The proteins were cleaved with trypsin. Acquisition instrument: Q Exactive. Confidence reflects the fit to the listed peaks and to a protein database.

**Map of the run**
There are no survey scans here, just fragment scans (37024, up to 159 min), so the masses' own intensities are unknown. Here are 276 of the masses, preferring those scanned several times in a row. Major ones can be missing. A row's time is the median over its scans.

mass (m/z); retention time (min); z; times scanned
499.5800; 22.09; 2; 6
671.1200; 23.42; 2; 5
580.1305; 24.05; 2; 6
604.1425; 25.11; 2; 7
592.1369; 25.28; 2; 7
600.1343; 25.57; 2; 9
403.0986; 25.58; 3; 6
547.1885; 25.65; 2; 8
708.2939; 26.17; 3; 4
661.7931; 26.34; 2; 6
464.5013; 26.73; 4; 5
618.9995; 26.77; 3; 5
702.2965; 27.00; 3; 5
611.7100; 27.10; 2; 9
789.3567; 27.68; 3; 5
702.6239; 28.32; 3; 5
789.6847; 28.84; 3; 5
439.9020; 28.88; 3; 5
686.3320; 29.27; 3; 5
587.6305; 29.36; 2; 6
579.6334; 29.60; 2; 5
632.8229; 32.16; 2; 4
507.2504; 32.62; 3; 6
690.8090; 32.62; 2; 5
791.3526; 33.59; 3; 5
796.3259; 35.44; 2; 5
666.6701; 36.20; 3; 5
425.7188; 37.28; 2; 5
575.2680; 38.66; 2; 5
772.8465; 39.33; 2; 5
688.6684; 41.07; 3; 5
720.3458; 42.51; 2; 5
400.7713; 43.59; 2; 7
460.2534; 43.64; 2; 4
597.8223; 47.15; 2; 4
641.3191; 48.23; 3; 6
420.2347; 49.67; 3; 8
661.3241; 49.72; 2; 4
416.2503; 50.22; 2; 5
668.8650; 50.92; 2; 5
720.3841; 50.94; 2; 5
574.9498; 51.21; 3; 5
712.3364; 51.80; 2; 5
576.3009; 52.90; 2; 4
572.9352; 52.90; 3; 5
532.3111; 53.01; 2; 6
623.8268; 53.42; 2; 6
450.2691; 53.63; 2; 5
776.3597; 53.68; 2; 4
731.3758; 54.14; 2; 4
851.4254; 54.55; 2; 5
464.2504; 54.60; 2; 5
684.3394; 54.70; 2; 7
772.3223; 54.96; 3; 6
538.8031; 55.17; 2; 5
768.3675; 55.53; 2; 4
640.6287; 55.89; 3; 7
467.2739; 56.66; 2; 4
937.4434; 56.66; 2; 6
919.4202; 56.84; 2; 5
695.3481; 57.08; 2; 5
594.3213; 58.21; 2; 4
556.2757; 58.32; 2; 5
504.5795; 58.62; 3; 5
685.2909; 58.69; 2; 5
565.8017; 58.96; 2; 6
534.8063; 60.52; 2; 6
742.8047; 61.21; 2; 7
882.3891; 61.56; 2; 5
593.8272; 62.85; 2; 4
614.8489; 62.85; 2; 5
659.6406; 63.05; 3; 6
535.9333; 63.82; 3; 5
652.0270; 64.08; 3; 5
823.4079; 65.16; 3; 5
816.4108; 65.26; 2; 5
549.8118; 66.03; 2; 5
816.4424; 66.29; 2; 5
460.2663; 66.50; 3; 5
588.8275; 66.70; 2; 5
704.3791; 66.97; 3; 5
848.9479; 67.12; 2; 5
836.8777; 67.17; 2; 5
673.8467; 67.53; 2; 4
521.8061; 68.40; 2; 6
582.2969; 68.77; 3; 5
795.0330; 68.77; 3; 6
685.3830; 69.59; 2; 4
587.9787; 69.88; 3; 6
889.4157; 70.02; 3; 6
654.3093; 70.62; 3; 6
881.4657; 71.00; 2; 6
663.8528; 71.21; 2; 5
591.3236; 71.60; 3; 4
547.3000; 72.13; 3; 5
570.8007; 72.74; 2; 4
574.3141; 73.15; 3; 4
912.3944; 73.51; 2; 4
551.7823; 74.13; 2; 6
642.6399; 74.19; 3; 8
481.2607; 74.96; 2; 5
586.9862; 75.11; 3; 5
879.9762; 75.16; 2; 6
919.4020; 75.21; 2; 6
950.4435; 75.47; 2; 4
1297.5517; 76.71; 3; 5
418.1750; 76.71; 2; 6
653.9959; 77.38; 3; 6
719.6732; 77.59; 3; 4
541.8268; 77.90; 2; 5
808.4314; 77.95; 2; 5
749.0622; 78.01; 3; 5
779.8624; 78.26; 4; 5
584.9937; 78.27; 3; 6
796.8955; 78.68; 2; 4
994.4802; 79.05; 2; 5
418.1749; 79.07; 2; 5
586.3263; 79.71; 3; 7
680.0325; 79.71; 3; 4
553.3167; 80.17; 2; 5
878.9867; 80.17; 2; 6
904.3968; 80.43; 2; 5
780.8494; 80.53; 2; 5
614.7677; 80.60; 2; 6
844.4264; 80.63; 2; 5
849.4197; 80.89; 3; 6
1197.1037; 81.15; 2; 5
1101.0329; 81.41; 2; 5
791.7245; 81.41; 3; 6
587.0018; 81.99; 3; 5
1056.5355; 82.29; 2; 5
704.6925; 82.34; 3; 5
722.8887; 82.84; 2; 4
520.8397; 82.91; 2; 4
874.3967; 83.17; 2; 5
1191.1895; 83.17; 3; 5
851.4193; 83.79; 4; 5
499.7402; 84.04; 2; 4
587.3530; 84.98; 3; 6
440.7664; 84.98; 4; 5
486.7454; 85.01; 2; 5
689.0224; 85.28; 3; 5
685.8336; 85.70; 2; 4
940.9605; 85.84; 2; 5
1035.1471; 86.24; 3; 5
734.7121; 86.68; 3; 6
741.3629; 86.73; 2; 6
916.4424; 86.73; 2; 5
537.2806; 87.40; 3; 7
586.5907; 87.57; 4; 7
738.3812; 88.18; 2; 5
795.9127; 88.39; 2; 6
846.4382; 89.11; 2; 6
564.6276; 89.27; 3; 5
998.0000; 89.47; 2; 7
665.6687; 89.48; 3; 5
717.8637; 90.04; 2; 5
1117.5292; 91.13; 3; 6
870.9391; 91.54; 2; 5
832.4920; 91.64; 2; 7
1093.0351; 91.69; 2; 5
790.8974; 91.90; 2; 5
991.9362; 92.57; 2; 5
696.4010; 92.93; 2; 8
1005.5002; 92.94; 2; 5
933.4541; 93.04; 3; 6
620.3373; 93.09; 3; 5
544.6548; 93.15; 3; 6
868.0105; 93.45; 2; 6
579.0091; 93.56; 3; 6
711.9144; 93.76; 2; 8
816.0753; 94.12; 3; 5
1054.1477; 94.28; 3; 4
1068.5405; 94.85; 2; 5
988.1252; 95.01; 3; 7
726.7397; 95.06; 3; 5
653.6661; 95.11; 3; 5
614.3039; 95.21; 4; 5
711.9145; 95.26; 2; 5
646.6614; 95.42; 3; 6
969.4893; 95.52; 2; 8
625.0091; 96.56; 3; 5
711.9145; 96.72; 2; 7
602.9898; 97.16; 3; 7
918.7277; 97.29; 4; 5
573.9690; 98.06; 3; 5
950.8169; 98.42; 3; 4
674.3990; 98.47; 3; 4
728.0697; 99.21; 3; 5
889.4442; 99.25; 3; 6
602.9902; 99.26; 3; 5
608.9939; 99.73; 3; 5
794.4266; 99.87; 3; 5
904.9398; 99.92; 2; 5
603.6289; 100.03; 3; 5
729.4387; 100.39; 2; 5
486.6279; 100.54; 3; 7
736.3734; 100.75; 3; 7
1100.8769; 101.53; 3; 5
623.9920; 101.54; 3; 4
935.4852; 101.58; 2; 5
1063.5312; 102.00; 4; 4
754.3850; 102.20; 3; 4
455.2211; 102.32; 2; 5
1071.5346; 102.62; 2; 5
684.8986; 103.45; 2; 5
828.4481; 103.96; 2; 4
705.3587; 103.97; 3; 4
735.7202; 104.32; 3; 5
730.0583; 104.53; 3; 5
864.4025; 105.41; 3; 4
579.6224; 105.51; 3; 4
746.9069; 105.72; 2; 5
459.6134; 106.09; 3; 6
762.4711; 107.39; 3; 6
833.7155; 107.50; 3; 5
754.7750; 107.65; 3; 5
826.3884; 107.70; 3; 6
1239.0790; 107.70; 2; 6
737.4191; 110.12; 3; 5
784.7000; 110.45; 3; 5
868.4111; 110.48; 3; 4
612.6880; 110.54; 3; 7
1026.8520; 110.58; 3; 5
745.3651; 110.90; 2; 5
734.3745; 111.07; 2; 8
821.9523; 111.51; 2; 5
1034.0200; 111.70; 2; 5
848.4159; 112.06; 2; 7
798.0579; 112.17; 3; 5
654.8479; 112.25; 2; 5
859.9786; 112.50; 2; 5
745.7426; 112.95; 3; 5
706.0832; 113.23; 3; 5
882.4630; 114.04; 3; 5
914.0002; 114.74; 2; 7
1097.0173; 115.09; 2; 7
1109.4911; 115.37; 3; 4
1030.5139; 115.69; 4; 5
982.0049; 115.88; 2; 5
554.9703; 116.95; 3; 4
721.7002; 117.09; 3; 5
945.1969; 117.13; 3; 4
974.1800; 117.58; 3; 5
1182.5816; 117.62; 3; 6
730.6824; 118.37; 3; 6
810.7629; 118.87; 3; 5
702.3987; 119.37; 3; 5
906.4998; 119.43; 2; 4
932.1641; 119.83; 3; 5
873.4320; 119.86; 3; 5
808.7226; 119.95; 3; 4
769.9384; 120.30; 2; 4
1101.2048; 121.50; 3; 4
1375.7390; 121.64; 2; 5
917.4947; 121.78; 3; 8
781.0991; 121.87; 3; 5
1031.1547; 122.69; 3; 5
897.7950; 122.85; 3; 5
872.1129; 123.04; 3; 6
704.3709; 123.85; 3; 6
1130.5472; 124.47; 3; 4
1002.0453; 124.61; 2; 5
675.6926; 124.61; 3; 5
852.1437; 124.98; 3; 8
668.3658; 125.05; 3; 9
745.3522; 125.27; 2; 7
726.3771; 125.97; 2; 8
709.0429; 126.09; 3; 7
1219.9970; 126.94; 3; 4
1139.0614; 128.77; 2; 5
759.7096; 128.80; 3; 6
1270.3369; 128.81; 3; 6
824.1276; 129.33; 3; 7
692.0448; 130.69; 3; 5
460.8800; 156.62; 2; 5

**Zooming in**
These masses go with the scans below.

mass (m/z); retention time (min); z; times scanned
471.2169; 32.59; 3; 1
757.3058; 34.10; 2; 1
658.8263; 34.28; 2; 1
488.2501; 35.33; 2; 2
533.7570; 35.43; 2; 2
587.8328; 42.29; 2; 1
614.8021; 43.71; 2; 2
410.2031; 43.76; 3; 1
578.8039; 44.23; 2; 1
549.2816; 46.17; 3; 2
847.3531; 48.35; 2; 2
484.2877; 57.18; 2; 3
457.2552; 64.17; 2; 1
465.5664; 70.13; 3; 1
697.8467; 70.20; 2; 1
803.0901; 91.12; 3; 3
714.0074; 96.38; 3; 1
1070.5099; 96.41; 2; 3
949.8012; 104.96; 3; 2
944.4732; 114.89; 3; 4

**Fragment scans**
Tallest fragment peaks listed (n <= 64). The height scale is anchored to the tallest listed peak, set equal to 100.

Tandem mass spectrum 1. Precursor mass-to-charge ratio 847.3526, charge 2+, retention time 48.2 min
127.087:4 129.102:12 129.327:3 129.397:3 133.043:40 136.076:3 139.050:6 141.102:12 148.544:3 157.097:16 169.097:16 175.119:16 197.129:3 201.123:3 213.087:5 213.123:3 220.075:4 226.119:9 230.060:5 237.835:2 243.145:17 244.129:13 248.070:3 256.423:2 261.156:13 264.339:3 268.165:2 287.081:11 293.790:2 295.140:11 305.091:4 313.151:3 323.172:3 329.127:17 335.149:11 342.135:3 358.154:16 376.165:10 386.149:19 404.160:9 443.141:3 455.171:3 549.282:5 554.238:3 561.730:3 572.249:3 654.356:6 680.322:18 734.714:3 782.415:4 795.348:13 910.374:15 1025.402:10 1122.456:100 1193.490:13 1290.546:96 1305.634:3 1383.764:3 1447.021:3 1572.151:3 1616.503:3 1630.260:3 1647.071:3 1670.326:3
ID: VGSC[+57.0215]PAPDDDMTIC[+57.0215]R
Est. probability: 0.99
Alternatives: -
Annotated peaks:
* 129.102 = a2
* 133.043 = Imm-C(cam)
* 141.102 = internal-PA-CO
* 157.097 = b2
* 169.097 = internal-PA
* 175.119 = y1
* 213.087 = internal-PD
* 220.075 = internal-SC[+57.0215]-CO
* 226.119 = b3-H2O
* 230.060 = internal-SC[+57.0215]-H2O
* 244.129 = b3
* 248.070 = internal-SC[+57.0215]
* 287.081 = internal-GSC[+57.0215]-H2O
* 305.091 = internal-GSC[+57.0215]
* 329.127 = internal-C[+57.0215]PA
* 335.149 = y2
* 376.165 = a4
* 386.149 = b4-H2O
* 404.160 = b4
* 443.141 = internal-PDDD
* 549.282 = y4
* 554.238 = b6-H2O
* 561.730 = y9^2
* 572.249 = b6
* 680.322 = y5
* 795.348 = y6
* 910.374 = y7
* 1025.402 = y8
* 1122.456 = y9
* 1193.490 = y10
* 1290.546 = y11

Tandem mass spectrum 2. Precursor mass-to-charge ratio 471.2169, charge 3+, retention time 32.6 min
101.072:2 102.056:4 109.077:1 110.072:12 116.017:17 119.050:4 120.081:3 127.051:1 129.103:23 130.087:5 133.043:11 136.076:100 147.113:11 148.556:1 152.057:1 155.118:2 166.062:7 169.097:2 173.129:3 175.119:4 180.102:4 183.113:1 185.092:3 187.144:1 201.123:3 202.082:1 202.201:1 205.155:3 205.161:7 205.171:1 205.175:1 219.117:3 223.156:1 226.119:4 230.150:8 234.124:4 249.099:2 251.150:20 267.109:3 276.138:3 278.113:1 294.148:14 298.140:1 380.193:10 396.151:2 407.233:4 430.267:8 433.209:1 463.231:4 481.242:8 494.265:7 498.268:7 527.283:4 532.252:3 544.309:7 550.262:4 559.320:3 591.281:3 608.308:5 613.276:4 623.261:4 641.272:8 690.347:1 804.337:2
ID: IHETC[+57.0215]YNSIM[+15.9949]K
Est. probability: 0.99
Alternatives: -
Annotated peaks:
* 102.056 = Imm-E
* 110.072 = Imm-H
* 129.103 = y1-H2O
* 130.087 = y1-NH3
* 133.043 = Imm-C(cam)
* 136.076 = Imm-Y
* 147.113 = y1
* 173.129 = internal-SI-CO
* 183.113 = internal-SI-H2O
* 201.123 = internal-SI
* 202.082 = internal-NS
* 223.156 = a2
* 230.150 = y2-CH4SO
* 249.099 = internal-HE-H2O
* 251.150 = b2
* 267.109 = internal-HE
* 276.138 = y2-H2O
* 278.113 = internal-YN
* 294.148 = y2
* 380.193 = b3
* 407.233 = y3
* 430.267 = y4-CH4SO
* 463.231 = b4-H2O
* 481.242 = b4
* 494.265 = y4
* 544.309 = y5-CH4SO
* 591.281 = y5-NH3
* 608.308 = y5
* 613.276 = a5
* 623.261 = b5-H2O
* 641.272 = b5
* 804.337 = b6

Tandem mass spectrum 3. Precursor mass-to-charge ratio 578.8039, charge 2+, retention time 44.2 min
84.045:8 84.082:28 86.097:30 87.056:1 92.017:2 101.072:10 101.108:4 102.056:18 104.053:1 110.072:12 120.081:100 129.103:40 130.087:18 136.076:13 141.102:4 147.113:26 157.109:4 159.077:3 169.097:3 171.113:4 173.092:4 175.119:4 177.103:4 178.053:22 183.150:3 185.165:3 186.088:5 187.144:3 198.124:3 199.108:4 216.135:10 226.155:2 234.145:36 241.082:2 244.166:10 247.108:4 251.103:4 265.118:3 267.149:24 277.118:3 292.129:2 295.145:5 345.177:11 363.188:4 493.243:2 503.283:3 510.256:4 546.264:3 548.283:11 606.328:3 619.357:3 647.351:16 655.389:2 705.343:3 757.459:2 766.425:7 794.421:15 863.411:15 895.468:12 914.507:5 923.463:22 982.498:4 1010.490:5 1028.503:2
ID: RYVEVFESK
Est. probability: 0.99
Alternatives: -
Annotated peaks:
* 84.045 = Imm-E-H2O
* 84.082 = Imm-K-NH3
* 101.108 = Imm-K
* 102.056 = Imm-E
* 120.081 = Imm-F
* 129.103 = y1-H2O
* 130.087 = y1-NH3
* 136.076 = Imm-Y
* 147.113 = y1
* 216.135 = y2-H2O
* 234.145 = y2
* 277.118 = internal-FE
* 345.177 = y3-H2O
* 363.188 = y3
* 510.256 = y4
* 548.283 = b4
* 619.357 = a5
* 647.351 = b5
* 766.425 = a6
* 794.421 = b6
* 895.468 = a7
* 923.463 = b7
* 982.498 = y8-H2O
* 1010.490 = b8

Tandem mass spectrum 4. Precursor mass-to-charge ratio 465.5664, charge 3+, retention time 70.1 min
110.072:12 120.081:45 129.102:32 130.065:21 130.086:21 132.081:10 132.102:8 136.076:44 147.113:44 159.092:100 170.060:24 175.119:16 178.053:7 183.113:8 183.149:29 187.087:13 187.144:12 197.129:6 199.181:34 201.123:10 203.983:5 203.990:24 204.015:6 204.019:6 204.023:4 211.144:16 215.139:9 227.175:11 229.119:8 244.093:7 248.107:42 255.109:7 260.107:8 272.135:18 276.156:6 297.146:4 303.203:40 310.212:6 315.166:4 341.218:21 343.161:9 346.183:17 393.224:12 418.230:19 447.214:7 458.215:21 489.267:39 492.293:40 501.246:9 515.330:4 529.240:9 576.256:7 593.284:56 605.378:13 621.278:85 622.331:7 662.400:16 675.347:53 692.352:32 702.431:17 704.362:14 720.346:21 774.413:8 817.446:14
ID: RDWYVWADGVK
Est. probability: 0.99
Alternatives: -
Annotated peaks:
* 129.102 = y1-H2O
* 130.086 = y1-NH3
* 136.076 = Imm-Y
* 147.113 = y1
* 159.092 = Imm-W
* 244.093 = internal-ADG
* 255.109 = b2-NH3
* 272.135 = b2
* 303.203 = y3
* 343.161 = internal-ADGV
* 418.230 = y4
* 458.215 = b3
* 489.267 = y5
* 593.284 = a4
* 621.278 = b4
* 675.347 = y6
* 692.352 = a5
* 720.346 = b5
* 774.413 = y7

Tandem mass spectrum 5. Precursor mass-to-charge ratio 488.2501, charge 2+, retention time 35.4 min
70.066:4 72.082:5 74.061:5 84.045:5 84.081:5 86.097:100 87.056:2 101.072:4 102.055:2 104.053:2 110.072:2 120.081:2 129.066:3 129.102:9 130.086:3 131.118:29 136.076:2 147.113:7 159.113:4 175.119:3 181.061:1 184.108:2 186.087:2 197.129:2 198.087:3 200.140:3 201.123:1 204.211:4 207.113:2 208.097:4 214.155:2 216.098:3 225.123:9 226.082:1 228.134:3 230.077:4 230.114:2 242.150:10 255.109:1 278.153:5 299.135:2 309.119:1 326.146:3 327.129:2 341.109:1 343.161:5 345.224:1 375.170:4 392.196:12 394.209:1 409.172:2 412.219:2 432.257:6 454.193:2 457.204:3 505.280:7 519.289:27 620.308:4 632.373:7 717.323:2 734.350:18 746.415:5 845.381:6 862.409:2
ID: LQNDINMK
Est. probability: 0.99
Alternatives: -
Annotated peaks:
* 84.045 = Imm-Q-NH3
* 84.081 = Imm-K-NH3
* 86.097 = Imm-L/I
* 87.056 = Imm-N
* 101.072 = Imm-Q
* 104.053 = Imm-M
* 129.102 = y1-H2O
* 130.086 = y1-NH3
* 147.113 = y1
* 200.140 = internal-IN-CO
* 214.155 = a2
* 225.123 = b2-NH3
* 228.134 = internal-IN
* 230.077 = internal-ND
* 242.150 = b2
* 278.153 = y2
* 343.161 = internal-NDI
* 375.170 = y3-NH3
* 392.196 = y3
* 454.193 = b4-NH3
* 457.204 = internal-NDIN
* 505.280 = y4
* 620.308 = y5
* 717.323 = y6-NH3
* 734.350 = y6
* 845.381 = y7-NH3
* 862.409 = y7

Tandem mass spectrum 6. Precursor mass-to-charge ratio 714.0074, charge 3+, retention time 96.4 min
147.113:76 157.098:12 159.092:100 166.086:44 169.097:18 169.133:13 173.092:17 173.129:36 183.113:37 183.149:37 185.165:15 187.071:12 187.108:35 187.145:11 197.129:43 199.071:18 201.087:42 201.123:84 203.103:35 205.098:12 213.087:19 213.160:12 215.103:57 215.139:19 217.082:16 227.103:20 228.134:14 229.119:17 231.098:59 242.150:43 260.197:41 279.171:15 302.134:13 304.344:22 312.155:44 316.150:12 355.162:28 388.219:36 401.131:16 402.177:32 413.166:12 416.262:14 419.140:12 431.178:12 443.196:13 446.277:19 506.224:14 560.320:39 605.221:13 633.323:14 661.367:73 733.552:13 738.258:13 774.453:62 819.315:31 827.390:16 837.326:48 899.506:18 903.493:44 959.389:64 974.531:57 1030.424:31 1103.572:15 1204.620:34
ID: VDTDSDGFVTEAELTNWIK
Est. probability: 0.99
Alternatives: -
Annotated peaks:
* 147.113 = y1
* 159.092 = Imm-W
* 173.092 = internal-EA-CO
* 173.129 = internal-VT-CO
* 183.113 = internal-VT-H2O
* 187.108 = a2
* 187.145 = internal-LT-CO
* 197.129 = internal-LT-H2O
* 199.071 = internal-DT-H2O
* 201.087 = internal-EA
* 201.123 = internal-VT
* 203.103 = internal-TE-CO
* 205.098 = internal-GF
* 213.087 = internal-TE-H2O
* 215.103 = b2
* 215.139 = internal-LT
* 217.082 = internal-DT
* 231.098 = internal-TE
* 260.197 = y2
* 302.134 = internal-TEA
* 316.150 = b3
* 402.177 = internal-TNW
* 413.166 = b4-H2O
* 419.140 = internal-DTDS
* 431.178 = b4
* 446.277 = y3
* 560.320 = y4
* 661.367 = y5
* 774.453 = y6
* 819.315 = b8-H2O
* 837.326 = b8
* 903.493 = y7
* 974.531 = y8
* 1103.572 = y9
* 1204.620 = y10

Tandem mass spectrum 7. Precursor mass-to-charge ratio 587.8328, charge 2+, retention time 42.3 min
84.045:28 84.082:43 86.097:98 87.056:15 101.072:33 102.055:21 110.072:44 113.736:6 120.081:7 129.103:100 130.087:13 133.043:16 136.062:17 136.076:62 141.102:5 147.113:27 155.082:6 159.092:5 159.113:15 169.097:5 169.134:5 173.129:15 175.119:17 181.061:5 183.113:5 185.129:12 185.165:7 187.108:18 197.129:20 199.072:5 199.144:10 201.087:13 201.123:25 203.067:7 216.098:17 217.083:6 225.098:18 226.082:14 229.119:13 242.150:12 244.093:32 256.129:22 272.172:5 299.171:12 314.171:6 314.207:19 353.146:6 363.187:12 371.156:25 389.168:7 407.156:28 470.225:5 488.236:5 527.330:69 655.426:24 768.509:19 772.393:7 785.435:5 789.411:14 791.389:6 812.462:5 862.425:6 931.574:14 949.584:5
ID: NEYLKPIAAR
Est. probability: 0.80
Alternatives: -
Annotated peaks:
* 84.045 = Imm-E-H2O
* 84.082 = Imm-K-NH3
* 86.097 = Imm-L/I
* 87.056 = a1
* 102.055 = Imm-E
* 136.076 = Imm-Y
* 175.119 = y1
* 216.098 = a2
* 226.082 = b2-H2O
* 244.093 = b2
* 407.156 = b3
* 527.330 = y5
* 655.426 = y6
* 768.509 = y7
* 931.574 = y8

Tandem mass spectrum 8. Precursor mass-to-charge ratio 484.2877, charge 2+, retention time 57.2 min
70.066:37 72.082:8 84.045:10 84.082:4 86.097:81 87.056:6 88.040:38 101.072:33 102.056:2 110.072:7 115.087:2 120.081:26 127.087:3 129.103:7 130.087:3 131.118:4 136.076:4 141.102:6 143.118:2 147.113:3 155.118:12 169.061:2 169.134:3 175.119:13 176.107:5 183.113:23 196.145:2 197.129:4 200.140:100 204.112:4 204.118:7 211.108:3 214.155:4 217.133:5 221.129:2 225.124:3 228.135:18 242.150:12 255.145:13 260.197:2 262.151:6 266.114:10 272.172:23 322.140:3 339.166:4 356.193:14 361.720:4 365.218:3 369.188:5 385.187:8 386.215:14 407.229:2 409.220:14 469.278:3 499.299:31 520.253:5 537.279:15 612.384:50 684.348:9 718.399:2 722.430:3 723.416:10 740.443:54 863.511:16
ID: NLQLLNPR
Est. probability: 0.99
Alternatives: -
Annotated peaks:
* 70.066 = Imm-P
* 84.045 = Imm-Q-NH3
* 86.097 = Imm-L/I
* 87.056 = a1
* 101.072 = Imm-Q
* 175.119 = y1
* 200.140 = a2
* 211.108 = b2-NH3
* 214.155 = internal-LQ-CO
* 228.135 = b2
* 242.150 = internal-LQ
* 255.145 = y2-NH3
* 272.172 = y2
* 339.166 = b3-NH3
* 356.193 = b3
* 369.188 = y3-NH3
* 386.215 = y3
* 469.278 = b4
* 499.299 = y4
* 612.384 = y5
* 723.416 = y6-NH3
* 740.443 = y6

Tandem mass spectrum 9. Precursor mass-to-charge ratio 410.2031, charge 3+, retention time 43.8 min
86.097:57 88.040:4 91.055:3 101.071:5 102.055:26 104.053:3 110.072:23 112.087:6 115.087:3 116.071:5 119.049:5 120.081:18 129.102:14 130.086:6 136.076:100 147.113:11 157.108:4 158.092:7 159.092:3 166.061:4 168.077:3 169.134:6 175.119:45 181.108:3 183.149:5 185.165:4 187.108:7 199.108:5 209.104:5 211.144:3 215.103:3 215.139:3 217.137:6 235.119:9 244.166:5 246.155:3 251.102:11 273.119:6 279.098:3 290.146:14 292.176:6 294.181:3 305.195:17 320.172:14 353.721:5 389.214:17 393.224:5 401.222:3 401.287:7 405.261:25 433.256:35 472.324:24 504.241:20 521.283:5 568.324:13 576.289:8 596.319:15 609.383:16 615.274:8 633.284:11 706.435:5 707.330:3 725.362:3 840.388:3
ID: RYIYEDVDR
Est. probability: 0.99
Alternatives: -
Annotated peaks:
* 86.097 = Imm-L/I
* 88.040 = Imm-D
* 102.055 = Imm-E
* 112.087 = Imm-R-NH3
* 136.076 = Imm-Y
* 157.108 = y1-H2O
* 158.092 = y1-NH3
* 175.119 = y1
* 187.108 = internal-DV-CO
* 215.103 = internal-DV
* 273.119 = y2-NH3
* 290.146 = y2
* 292.176 = a2
* 320.172 = b2
* 389.214 = y3
* 405.261 = a3
* 433.256 = b3
* 504.241 = y4
* 568.324 = a4
* 596.319 = b4
* 615.274 = y5-H2O
* 633.284 = y5
* 725.362 = b5
* 840.388 = b6

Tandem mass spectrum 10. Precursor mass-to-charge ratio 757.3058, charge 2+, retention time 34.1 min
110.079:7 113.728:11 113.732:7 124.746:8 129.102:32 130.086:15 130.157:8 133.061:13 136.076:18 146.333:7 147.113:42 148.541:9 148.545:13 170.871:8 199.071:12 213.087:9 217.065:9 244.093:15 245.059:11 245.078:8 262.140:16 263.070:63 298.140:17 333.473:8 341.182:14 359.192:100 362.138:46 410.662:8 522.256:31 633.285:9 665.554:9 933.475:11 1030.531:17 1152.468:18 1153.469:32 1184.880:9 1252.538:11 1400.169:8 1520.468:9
ID: M[+15.9949]DVDEEQEYPDK
Est. probability: 0.99
Alternatives: -
Annotated peaks:
* 129.102 = y1-H2O
* 130.086 = y1-NH3
* 136.076 = Imm-Y
* 147.113 = y1
* 199.071 = b2-CH4SO
* 213.087 = internal-PD
* 245.059 = b2-H2O
* 245.078 = internal-DE
* 262.140 = y2
* 263.070 = b2
* 298.140 = b3-CH4SO
* 341.182 = y3-H2O
* 359.192 = y3
* 362.138 = b3
* 522.256 = y4
* 633.285 = y5-H2O
* 1152.468 = y9

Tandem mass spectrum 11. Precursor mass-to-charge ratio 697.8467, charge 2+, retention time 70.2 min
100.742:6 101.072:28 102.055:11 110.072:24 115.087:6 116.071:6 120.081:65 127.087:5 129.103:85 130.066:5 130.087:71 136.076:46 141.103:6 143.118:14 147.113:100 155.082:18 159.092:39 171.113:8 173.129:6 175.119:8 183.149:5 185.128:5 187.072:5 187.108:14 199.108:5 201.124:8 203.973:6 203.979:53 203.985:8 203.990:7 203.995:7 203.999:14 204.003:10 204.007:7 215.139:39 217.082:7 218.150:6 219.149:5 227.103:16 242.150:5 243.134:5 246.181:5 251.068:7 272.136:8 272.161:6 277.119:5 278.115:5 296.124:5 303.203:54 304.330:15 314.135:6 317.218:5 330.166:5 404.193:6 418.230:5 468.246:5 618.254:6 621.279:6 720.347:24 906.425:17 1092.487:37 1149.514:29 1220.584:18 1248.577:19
Same neutral mass as scan 4, at another charge and at about the same time. The peaks in common include that scan's b2, b4, b5, y1, y3 and y4.
ID: RDWYVWADGVK
Est. probability: 0.99
Alternatives: -
Annotated peaks:
* 129.103 = y1-H2O
* 130.087 = y1-NH3
* 136.076 = Imm-Y
* 147.113 = y1
* 159.092 = Imm-W
* 187.072 = internal-AD
* 246.181 = y2
* 272.136 = b2
* 303.203 = y3
* 418.230 = y4
* 621.279 = b4
* 720.347 = b5
* 906.425 = b6
* 1092.487 = b8
* 1149.514 = b9
* 1220.584 = y10-H2O
* 1248.577 = b10

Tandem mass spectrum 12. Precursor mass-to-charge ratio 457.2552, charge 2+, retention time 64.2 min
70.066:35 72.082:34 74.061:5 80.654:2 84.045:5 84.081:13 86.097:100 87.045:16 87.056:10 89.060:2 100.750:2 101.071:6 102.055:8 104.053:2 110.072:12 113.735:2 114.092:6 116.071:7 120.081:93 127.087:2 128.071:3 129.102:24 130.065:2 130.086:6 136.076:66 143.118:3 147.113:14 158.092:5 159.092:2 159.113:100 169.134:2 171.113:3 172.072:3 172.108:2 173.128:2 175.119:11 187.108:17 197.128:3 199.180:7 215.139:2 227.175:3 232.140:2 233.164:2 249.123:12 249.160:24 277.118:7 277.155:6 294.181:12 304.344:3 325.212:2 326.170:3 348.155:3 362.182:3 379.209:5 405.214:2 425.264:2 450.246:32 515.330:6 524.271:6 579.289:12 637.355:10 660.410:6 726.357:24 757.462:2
ID: YLITEFK
Est. probability: 0.85
Alternatives: -
Annotated peaks:
* 74.061 = Imm-T
* 84.045 = Imm-E-H2O
* 84.081 = Imm-K-NH3
* 86.097 = Imm-L/I
* 102.055 = Imm-E
* 120.081 = Imm-F
* 129.102 = y1-H2O
* 130.086 = y1-NH3
* 136.076 = Imm-Y
* 147.113 = y1
* 197.128 = internal-IT-H2O
* 199.180 = internal-LI-CO
* 215.139 = internal-IT
* 227.175 = internal-LI
* 249.123 = internal-EF-CO
* 249.160 = a2
* 277.118 = internal-EF
* 277.155 = b2
* 294.181 = y2
* 405.214 = y3-H2O
* 524.271 = y4
* 637.355 = y5

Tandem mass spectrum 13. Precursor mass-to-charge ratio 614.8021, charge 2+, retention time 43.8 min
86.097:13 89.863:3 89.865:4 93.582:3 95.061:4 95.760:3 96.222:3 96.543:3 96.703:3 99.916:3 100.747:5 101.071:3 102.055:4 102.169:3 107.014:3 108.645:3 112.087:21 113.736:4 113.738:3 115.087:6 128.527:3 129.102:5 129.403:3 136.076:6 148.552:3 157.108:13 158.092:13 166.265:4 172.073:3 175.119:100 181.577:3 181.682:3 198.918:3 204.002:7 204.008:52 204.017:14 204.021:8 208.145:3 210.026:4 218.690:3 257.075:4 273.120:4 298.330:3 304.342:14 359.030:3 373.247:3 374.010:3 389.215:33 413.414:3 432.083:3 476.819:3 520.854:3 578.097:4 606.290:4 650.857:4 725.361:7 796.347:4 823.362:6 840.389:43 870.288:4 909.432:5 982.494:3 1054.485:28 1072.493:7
Same neutral mass as scan 9, in a different charge state and at about the same time. Shared peaks include that scan's b5, b6, y1 and y3.
ID: RYIYEDVDR
Est. probability: 0.99
Alternatives: -
Annotated peaks:
* 86.097 = Imm-L/I
* 102.055 = Imm-E
* 112.087 = Imm-R-NH3
* 136.076 = Imm-Y
* 157.108 = y1-H2O
* 158.092 = y1-NH3
* 175.119 = y1
* 273.120 = y2-NH3
* 389.215 = y3
* 606.290 = precursor-NH3^2
* 725.361 = b5
* 796.347 = y6
* 823.362 = b6-NH3
* 840.389 = b6
* 909.432 = y7
* 1054.485 = b8
* 1072.493 = y8

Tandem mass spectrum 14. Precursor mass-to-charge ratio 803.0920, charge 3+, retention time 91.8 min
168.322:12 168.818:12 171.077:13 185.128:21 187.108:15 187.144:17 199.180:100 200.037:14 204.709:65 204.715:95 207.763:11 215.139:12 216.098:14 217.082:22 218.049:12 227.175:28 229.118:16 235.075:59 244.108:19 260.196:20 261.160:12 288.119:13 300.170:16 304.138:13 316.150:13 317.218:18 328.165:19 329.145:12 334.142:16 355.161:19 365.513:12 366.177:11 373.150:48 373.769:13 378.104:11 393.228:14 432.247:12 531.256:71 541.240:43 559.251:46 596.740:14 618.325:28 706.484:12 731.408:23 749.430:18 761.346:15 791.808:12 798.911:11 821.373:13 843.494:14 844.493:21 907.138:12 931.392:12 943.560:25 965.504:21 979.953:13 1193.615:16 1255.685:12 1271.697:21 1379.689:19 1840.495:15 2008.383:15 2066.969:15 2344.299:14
ID: not identified

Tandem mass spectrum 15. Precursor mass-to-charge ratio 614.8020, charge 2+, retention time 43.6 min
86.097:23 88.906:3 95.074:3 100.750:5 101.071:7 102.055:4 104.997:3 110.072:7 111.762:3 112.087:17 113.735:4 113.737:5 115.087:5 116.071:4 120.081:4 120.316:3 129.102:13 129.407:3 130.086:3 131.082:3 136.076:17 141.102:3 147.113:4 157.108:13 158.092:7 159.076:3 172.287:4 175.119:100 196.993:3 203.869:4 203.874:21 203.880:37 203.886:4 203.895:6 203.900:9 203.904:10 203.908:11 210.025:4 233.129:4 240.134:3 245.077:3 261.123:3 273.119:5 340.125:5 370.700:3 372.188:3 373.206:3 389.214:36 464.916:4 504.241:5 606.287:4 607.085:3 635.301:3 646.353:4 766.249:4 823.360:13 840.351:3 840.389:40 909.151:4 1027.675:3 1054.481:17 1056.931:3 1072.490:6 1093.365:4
Same precursor as scan 13 and at about the same time. The peaks in common include scan 13's b6, b8, y1, y3 and y8.
ID: RYIYEDVDR
Est. probability: 0.95
Alternatives: -
Annotated peaks:
* 86.097 = Imm-L/I
* 102.055 = Imm-E
* 112.087 = Imm-R-NH3
* 136.076 = Imm-Y
* 157.108 = y1-H2O
* 158.092 = y1-NH3
* 175.119 = y1
* 245.077 = internal-ED
* 273.119 = y2-NH3
* 372.188 = y3-NH3
* 389.214 = y3
* 504.241 = y4
* 606.287 = precursor-NH3^2
* 823.360 = b6-NH3
* 840.389 = b6
* 1054.481 = b8
* 1072.490 = y8

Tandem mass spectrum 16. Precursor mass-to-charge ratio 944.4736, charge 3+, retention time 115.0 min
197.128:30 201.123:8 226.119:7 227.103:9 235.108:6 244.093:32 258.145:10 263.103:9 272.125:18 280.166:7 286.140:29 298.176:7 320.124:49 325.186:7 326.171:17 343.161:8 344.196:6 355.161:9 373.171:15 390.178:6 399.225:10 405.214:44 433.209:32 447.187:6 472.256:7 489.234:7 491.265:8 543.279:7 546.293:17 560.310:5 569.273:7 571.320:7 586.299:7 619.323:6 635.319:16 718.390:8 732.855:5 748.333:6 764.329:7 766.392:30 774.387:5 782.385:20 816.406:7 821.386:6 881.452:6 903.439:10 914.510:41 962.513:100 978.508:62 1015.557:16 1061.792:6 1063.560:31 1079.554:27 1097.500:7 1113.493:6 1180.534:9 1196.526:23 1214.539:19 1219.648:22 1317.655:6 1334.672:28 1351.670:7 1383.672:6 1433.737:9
ID: FDGILGMAYETISVDGVTPVFQNMVK
Est. probability: 0.99
Alternatives: -
Annotated peaks:
* 235.108 = a2
* 258.145 = internal-GVT
* 263.103 = b2
* 272.125 = internal-VDG
* 280.166 = internal-VTP-H2O
* 286.140 = internal-DGI
* 298.176 = internal-VTP
* 320.124 = b3
* 344.196 = internal-PVF
* 373.171 = internal-DGVT
* 390.178 = internal-FQN
* 399.225 = internal-DGIL
* 405.214 = a4
* 433.209 = b4
* 472.256 = internal-PVFQ
* 491.265 = y4
* 546.293 = b5
* 586.299 = internal-PVFQN
* 619.323 = y5
* 766.392 = y6
* 962.513 = y8
* 1063.560 = y9
* 1097.500 = b10
* 1180.534 = b11-H2O
* 1219.648 = y11
* 1317.655 = y12-NH3
* 1334.672 = y12
* 1433.737 = y13

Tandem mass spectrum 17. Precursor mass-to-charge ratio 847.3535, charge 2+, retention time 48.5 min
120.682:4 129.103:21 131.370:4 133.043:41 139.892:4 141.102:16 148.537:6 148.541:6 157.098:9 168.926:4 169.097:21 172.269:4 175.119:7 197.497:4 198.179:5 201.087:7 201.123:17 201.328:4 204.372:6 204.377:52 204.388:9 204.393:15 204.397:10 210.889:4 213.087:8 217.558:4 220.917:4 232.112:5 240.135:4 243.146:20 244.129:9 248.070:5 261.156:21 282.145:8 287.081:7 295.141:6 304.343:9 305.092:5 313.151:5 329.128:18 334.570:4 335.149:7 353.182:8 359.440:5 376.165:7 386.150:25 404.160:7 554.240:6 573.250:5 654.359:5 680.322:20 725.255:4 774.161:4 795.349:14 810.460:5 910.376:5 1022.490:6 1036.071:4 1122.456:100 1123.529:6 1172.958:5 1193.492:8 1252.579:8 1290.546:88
Same precursor as scan 1 and at about the same time. Recurring here: scan 1's y1, y2, y5, y6, y7, y9, y10 and y11.
ID: VGSC[+57.0215]PAPDDDMTIC[+57.0215]R
Est. probability: 0.99
Alternatives: -
Annotated peaks:
* 129.103 = a2
* 133.043 = Imm-C(cam)
* 141.102 = internal-PA-CO
* 157.098 = b2
* 169.097 = internal-PA
* 175.119 = y1
* 213.087 = internal-PD
* 244.129 = b3
* 248.070 = internal-SC[+57.0215]
* 287.081 = internal-GSC[+57.0215]-H2O
* 305.092 = internal-GSC[+57.0215]
* 329.128 = internal-C[+57.0215]PA
* 335.149 = y2
* 376.165 = a4
* 386.150 = b4-H2O
* 404.160 = b4
* 554.240 = b6-H2O
* 680.322 = y5
* 795.349 = y6
* 910.376 = y7
* 1122.456 = y9
* 1193.492 = y10
* 1290.546 = y11

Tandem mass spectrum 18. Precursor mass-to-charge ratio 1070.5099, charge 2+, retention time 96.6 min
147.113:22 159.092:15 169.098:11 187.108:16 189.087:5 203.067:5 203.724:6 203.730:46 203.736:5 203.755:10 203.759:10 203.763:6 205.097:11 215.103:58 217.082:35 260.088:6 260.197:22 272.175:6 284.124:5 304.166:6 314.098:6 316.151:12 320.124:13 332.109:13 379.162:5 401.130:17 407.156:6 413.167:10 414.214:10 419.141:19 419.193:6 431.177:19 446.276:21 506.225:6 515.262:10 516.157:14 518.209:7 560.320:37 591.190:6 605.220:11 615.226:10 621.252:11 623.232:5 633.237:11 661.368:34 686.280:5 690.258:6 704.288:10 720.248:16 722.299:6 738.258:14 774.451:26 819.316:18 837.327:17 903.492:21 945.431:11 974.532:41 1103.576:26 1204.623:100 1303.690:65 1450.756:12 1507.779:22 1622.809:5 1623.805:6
Same neutral mass as scan 6, in a different charge state and at about the same time. Shared peaks include that scan's y3, y4, y5, y6, y7, y8, y9 and y10.
ID: VDTDSDGFVTEAELTNWIK
Est. probability: 0.99
Alternatives: -
Annotated peaks:
* 147.113 = y1
* 159.092 = Imm-W
* 187.108 = a2
* 189.087 = internal-DT-CO
* 203.067 = internal-DS
* 205.097 = internal-GF
* 215.103 = b2
* 217.082 = internal-DT
* 260.088 = internal-SDG
* 260.197 = y2
* 304.166 = internal-GFV
* 314.098 = internal-DTD-H2O
* 316.151 = b3
* 320.124 = internal-DGF
* 332.109 = internal-DTD
* 407.156 = internal-SDGF
* 413.167 = b4-H2O
* 414.214 = internal-NWI
* 419.141 = internal-DTDS
* 419.193 = internal-DGFV
* 431.177 = b4
* 446.276 = y3
* 515.262 = internal-LTNW
* 518.209 = b5
* 560.320 = y4
* 615.226 = b6-H2O
* 633.237 = b6
* 661.368 = y5
* 690.258 = b7
* 774.451 = y6
* 819.316 = b8-H2O
* 837.327 = b8
* 903.492 = y7
* 974.532 = y8
* 1103.576 = y9
* 1204.623 = y10
* 1303.690 = y11
* 1450.756 = y12
* 1507.779 = y13
* 1622.809 = y14
* 1623.805 = y14+i

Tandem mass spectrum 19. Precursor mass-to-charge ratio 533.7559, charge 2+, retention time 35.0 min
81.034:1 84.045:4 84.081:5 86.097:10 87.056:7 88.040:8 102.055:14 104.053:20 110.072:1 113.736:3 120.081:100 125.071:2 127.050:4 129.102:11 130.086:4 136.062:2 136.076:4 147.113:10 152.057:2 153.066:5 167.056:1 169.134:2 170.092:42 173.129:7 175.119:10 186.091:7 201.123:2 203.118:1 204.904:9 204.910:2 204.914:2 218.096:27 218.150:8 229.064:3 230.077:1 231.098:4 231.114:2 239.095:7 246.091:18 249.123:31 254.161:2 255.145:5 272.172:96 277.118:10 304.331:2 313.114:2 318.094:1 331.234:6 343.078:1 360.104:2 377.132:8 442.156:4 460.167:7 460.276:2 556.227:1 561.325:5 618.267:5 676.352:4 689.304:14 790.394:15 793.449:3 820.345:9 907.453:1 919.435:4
ID: FENDTEIAK
Est. probability: 0.99
Alternatives: -
Annotated peaks:
* 84.045 = Imm-E-H2O
* 84.081 = Imm-K-NH3
* 86.097 = Imm-L/I
* 87.056 = Imm-N
* 88.040 = Imm-D
* 102.055 = Imm-E
* 120.081 = Imm-F
* 129.102 = y1-H2O
* 130.086 = y1-NH3
* 147.113 = y1
* 201.123 = y2-NH3
* 218.150 = y2
* 249.123 = a2
* 277.118 = b2
* 331.234 = y3
* 460.167 = internal-ENDT
* 460.276 = y4
* 561.325 = y5
* 676.352 = y6
* 790.394 = y7
* 919.435 = y8

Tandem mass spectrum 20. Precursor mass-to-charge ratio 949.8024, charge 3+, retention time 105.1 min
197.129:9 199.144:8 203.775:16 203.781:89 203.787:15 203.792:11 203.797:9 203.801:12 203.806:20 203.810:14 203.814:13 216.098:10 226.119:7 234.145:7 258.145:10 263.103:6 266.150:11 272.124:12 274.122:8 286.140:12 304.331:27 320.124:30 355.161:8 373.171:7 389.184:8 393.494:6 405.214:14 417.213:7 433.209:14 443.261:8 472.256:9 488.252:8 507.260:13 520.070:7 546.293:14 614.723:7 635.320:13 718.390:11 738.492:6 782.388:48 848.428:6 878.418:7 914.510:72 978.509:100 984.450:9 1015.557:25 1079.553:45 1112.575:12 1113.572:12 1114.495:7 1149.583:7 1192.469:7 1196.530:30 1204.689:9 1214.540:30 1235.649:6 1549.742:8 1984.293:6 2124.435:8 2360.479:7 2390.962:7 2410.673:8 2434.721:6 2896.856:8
Relative to scan 16, this peptide measures about 15.99 Da heavier. Recurring here: that scan's b2, b3, b4 and b5. Shifted by that mass: scan 16's y4 to 507.260, y5 to 635.320, y6 to 782.388, y8 to 978.509, y9 to 1079.553.
ID: FDGILGMAYETISVDGVTPVFQNM[+15.9949]VK
Est. probability: 0.90
Alternatives: -
Annotated peaks:
* 258.145 = internal-GVT
* 263.103 = b2
* 272.124 = internal-VDG
* 286.140 = internal-DGI
* 320.124 = b3
* 373.171 = internal-DGVT
* 405.214 = a4
* 433.209 = b4
* 443.261 = y4-CH4SO
* 472.256 = internal-PVFQ
* 507.260 = y4
* 546.293 = b5
* 635.320 = y5
* 718.390 = y6-CH4SO
* 782.388 = y6
* 914.510 = y8-CH4SO
* 978.509 = y8
* 1015.557 = y9-CH4SO
* 1079.553 = y9
* 1235.649 = y11

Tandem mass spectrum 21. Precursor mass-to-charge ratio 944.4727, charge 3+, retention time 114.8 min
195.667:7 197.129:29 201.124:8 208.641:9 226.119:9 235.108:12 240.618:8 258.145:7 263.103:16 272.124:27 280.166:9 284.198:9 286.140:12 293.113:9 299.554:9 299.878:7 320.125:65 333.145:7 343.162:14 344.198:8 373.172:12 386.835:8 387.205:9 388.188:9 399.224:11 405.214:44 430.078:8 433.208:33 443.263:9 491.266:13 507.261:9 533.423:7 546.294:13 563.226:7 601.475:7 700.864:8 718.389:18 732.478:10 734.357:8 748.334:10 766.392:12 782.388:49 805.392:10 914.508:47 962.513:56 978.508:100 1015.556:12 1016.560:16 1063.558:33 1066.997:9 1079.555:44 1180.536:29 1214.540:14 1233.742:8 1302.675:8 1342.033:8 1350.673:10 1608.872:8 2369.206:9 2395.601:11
Same precursor as scan 16 and at about the same time. The peaks in common include scan 16's b2, b3, b4, b5, y4, y6, y8 and y9.
ID: FDGILGMAYETISVDGVTPVFQNMVK
Est. probability: 0.90
Alternatives: -
Annotated peaks:
* 235.108 = a2
* 258.145 = internal-GVT
* 263.103 = b2
* 272.124 = internal-VDG
* 284.198 = internal-GIL
* 286.140 = internal-DGI
* 320.125 = b3
* 344.198 = internal-PVF
* 373.172 = internal-DGVT
* 399.224 = internal-DGIL
* 405.214 = a4
* 433.208 = b4
* 491.266 = y4
* 546.294 = b5
* 734.357 = b7
* 766.392 = y6
* 805.392 = b8
* 962.513 = y8
* 1063.558 = y9
* 1180.536 = b11-H2O

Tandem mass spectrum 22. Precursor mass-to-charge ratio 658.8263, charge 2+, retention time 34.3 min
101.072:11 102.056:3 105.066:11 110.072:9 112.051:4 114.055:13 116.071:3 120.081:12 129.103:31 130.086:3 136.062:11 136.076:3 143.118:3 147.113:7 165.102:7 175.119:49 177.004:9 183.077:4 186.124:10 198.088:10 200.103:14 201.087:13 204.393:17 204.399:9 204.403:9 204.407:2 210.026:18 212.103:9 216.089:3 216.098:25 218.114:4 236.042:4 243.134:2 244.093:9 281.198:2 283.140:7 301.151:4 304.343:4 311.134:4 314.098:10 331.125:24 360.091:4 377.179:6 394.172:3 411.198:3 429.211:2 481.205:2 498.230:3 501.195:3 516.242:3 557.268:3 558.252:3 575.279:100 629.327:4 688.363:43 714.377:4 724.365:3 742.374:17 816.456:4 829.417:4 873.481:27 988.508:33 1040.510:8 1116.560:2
ID: [+42.0106]-ASQDGKLPTSDR
Est. probability: 0.99
Alternatives: -
Annotated peaks:
* 101.072 = Imm-Q
* 114.055 = b1
* 175.119 = y1
* 183.077 = b2-H2O
* 186.124 = internal-GK
* 198.088 = internal-SQ-H2O
* 201.087 = b2
* 216.098 = internal-SQ
* 244.093 = internal-QD
* 301.151 = a3
* 311.134 = b3-H2O
* 331.125 = internal-SQD
* 377.179 = y3
* 429.211 = internal-QDGK
* 501.195 = b5
* 557.268 = y5-H2O
* 558.252 = y5-NH3
* 575.279 = y5
* 688.363 = y6
* 714.377 = a7
* 724.365 = b7-H2O
* 742.374 = b7
* 816.456 = y7
* 873.481 = y8
* 988.508 = y9
* 1116.560 = y10

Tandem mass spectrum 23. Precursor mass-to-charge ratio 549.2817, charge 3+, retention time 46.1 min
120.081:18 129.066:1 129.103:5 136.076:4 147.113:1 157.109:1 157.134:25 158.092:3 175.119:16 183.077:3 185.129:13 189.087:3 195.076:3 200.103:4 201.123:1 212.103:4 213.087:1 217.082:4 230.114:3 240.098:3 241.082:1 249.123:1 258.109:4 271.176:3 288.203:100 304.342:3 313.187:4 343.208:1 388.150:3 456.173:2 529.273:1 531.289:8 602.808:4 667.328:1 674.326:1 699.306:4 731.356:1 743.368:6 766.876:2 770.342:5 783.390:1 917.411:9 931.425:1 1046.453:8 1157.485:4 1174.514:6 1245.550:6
ID: LAQEFASRPDQDIR
Est. probability: 0.99
Alternatives: -
Annotated peaks:
* 120.081 = Imm-F
* 157.109 = y1-H2O
* 157.134 = a2
* 158.092 = y1-NH3
* 175.119 = y1
* 185.129 = b2
* 200.103 = internal-AQ
* 213.087 = internal-PD
* 230.114 = internal-QE-CO
* 240.098 = internal-QE-H2O
* 258.109 = internal-QE
* 271.176 = y2-NH3
* 288.203 = y2
* 313.187 = b3
* 456.173 = internal-PDQD
* 529.273 = y9^2
* 531.289 = y4
* 602.808 = y10^2
* 667.328 = y11^2
* 731.356 = y12^2
* 743.368 = y6
* 766.876 = y13^2

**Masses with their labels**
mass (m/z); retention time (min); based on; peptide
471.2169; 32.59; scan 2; IHETC[+57.0215]YNSIM[+15.9949]K
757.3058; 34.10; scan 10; M[+15.9949]DVDEEQEYPDK
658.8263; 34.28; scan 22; [+42.0106]-ASQDGKLPTSDR
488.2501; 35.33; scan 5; LQNDINMK
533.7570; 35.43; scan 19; FENDTEIAK
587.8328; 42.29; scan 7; NEYLKPIAAR (uncertain)
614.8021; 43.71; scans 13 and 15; RYIYEDVDR
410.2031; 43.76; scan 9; RYIYEDVDR
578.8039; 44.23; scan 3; RYVEVFESK
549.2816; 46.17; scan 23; LAQEFASRPDQDIR
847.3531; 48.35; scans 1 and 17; VGSC[+57.0215]PAPDDDMTIC[+57.0215]R
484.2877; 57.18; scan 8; NLQLLNPR
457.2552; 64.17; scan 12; YLITEFK
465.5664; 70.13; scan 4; RDWYVWADGVK
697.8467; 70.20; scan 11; RDWYVWADGVK
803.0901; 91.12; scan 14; unknown
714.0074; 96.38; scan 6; VDTDSDGFVTEAELTNWIK
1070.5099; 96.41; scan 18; VDTDSDGFVTEAELTNWIK
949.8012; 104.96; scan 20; FDGILGMAYETISVDGVTPVFQNM[+15.9949]VK
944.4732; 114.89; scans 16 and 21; FDGILGMAYETISVDGVTPVFQNMVK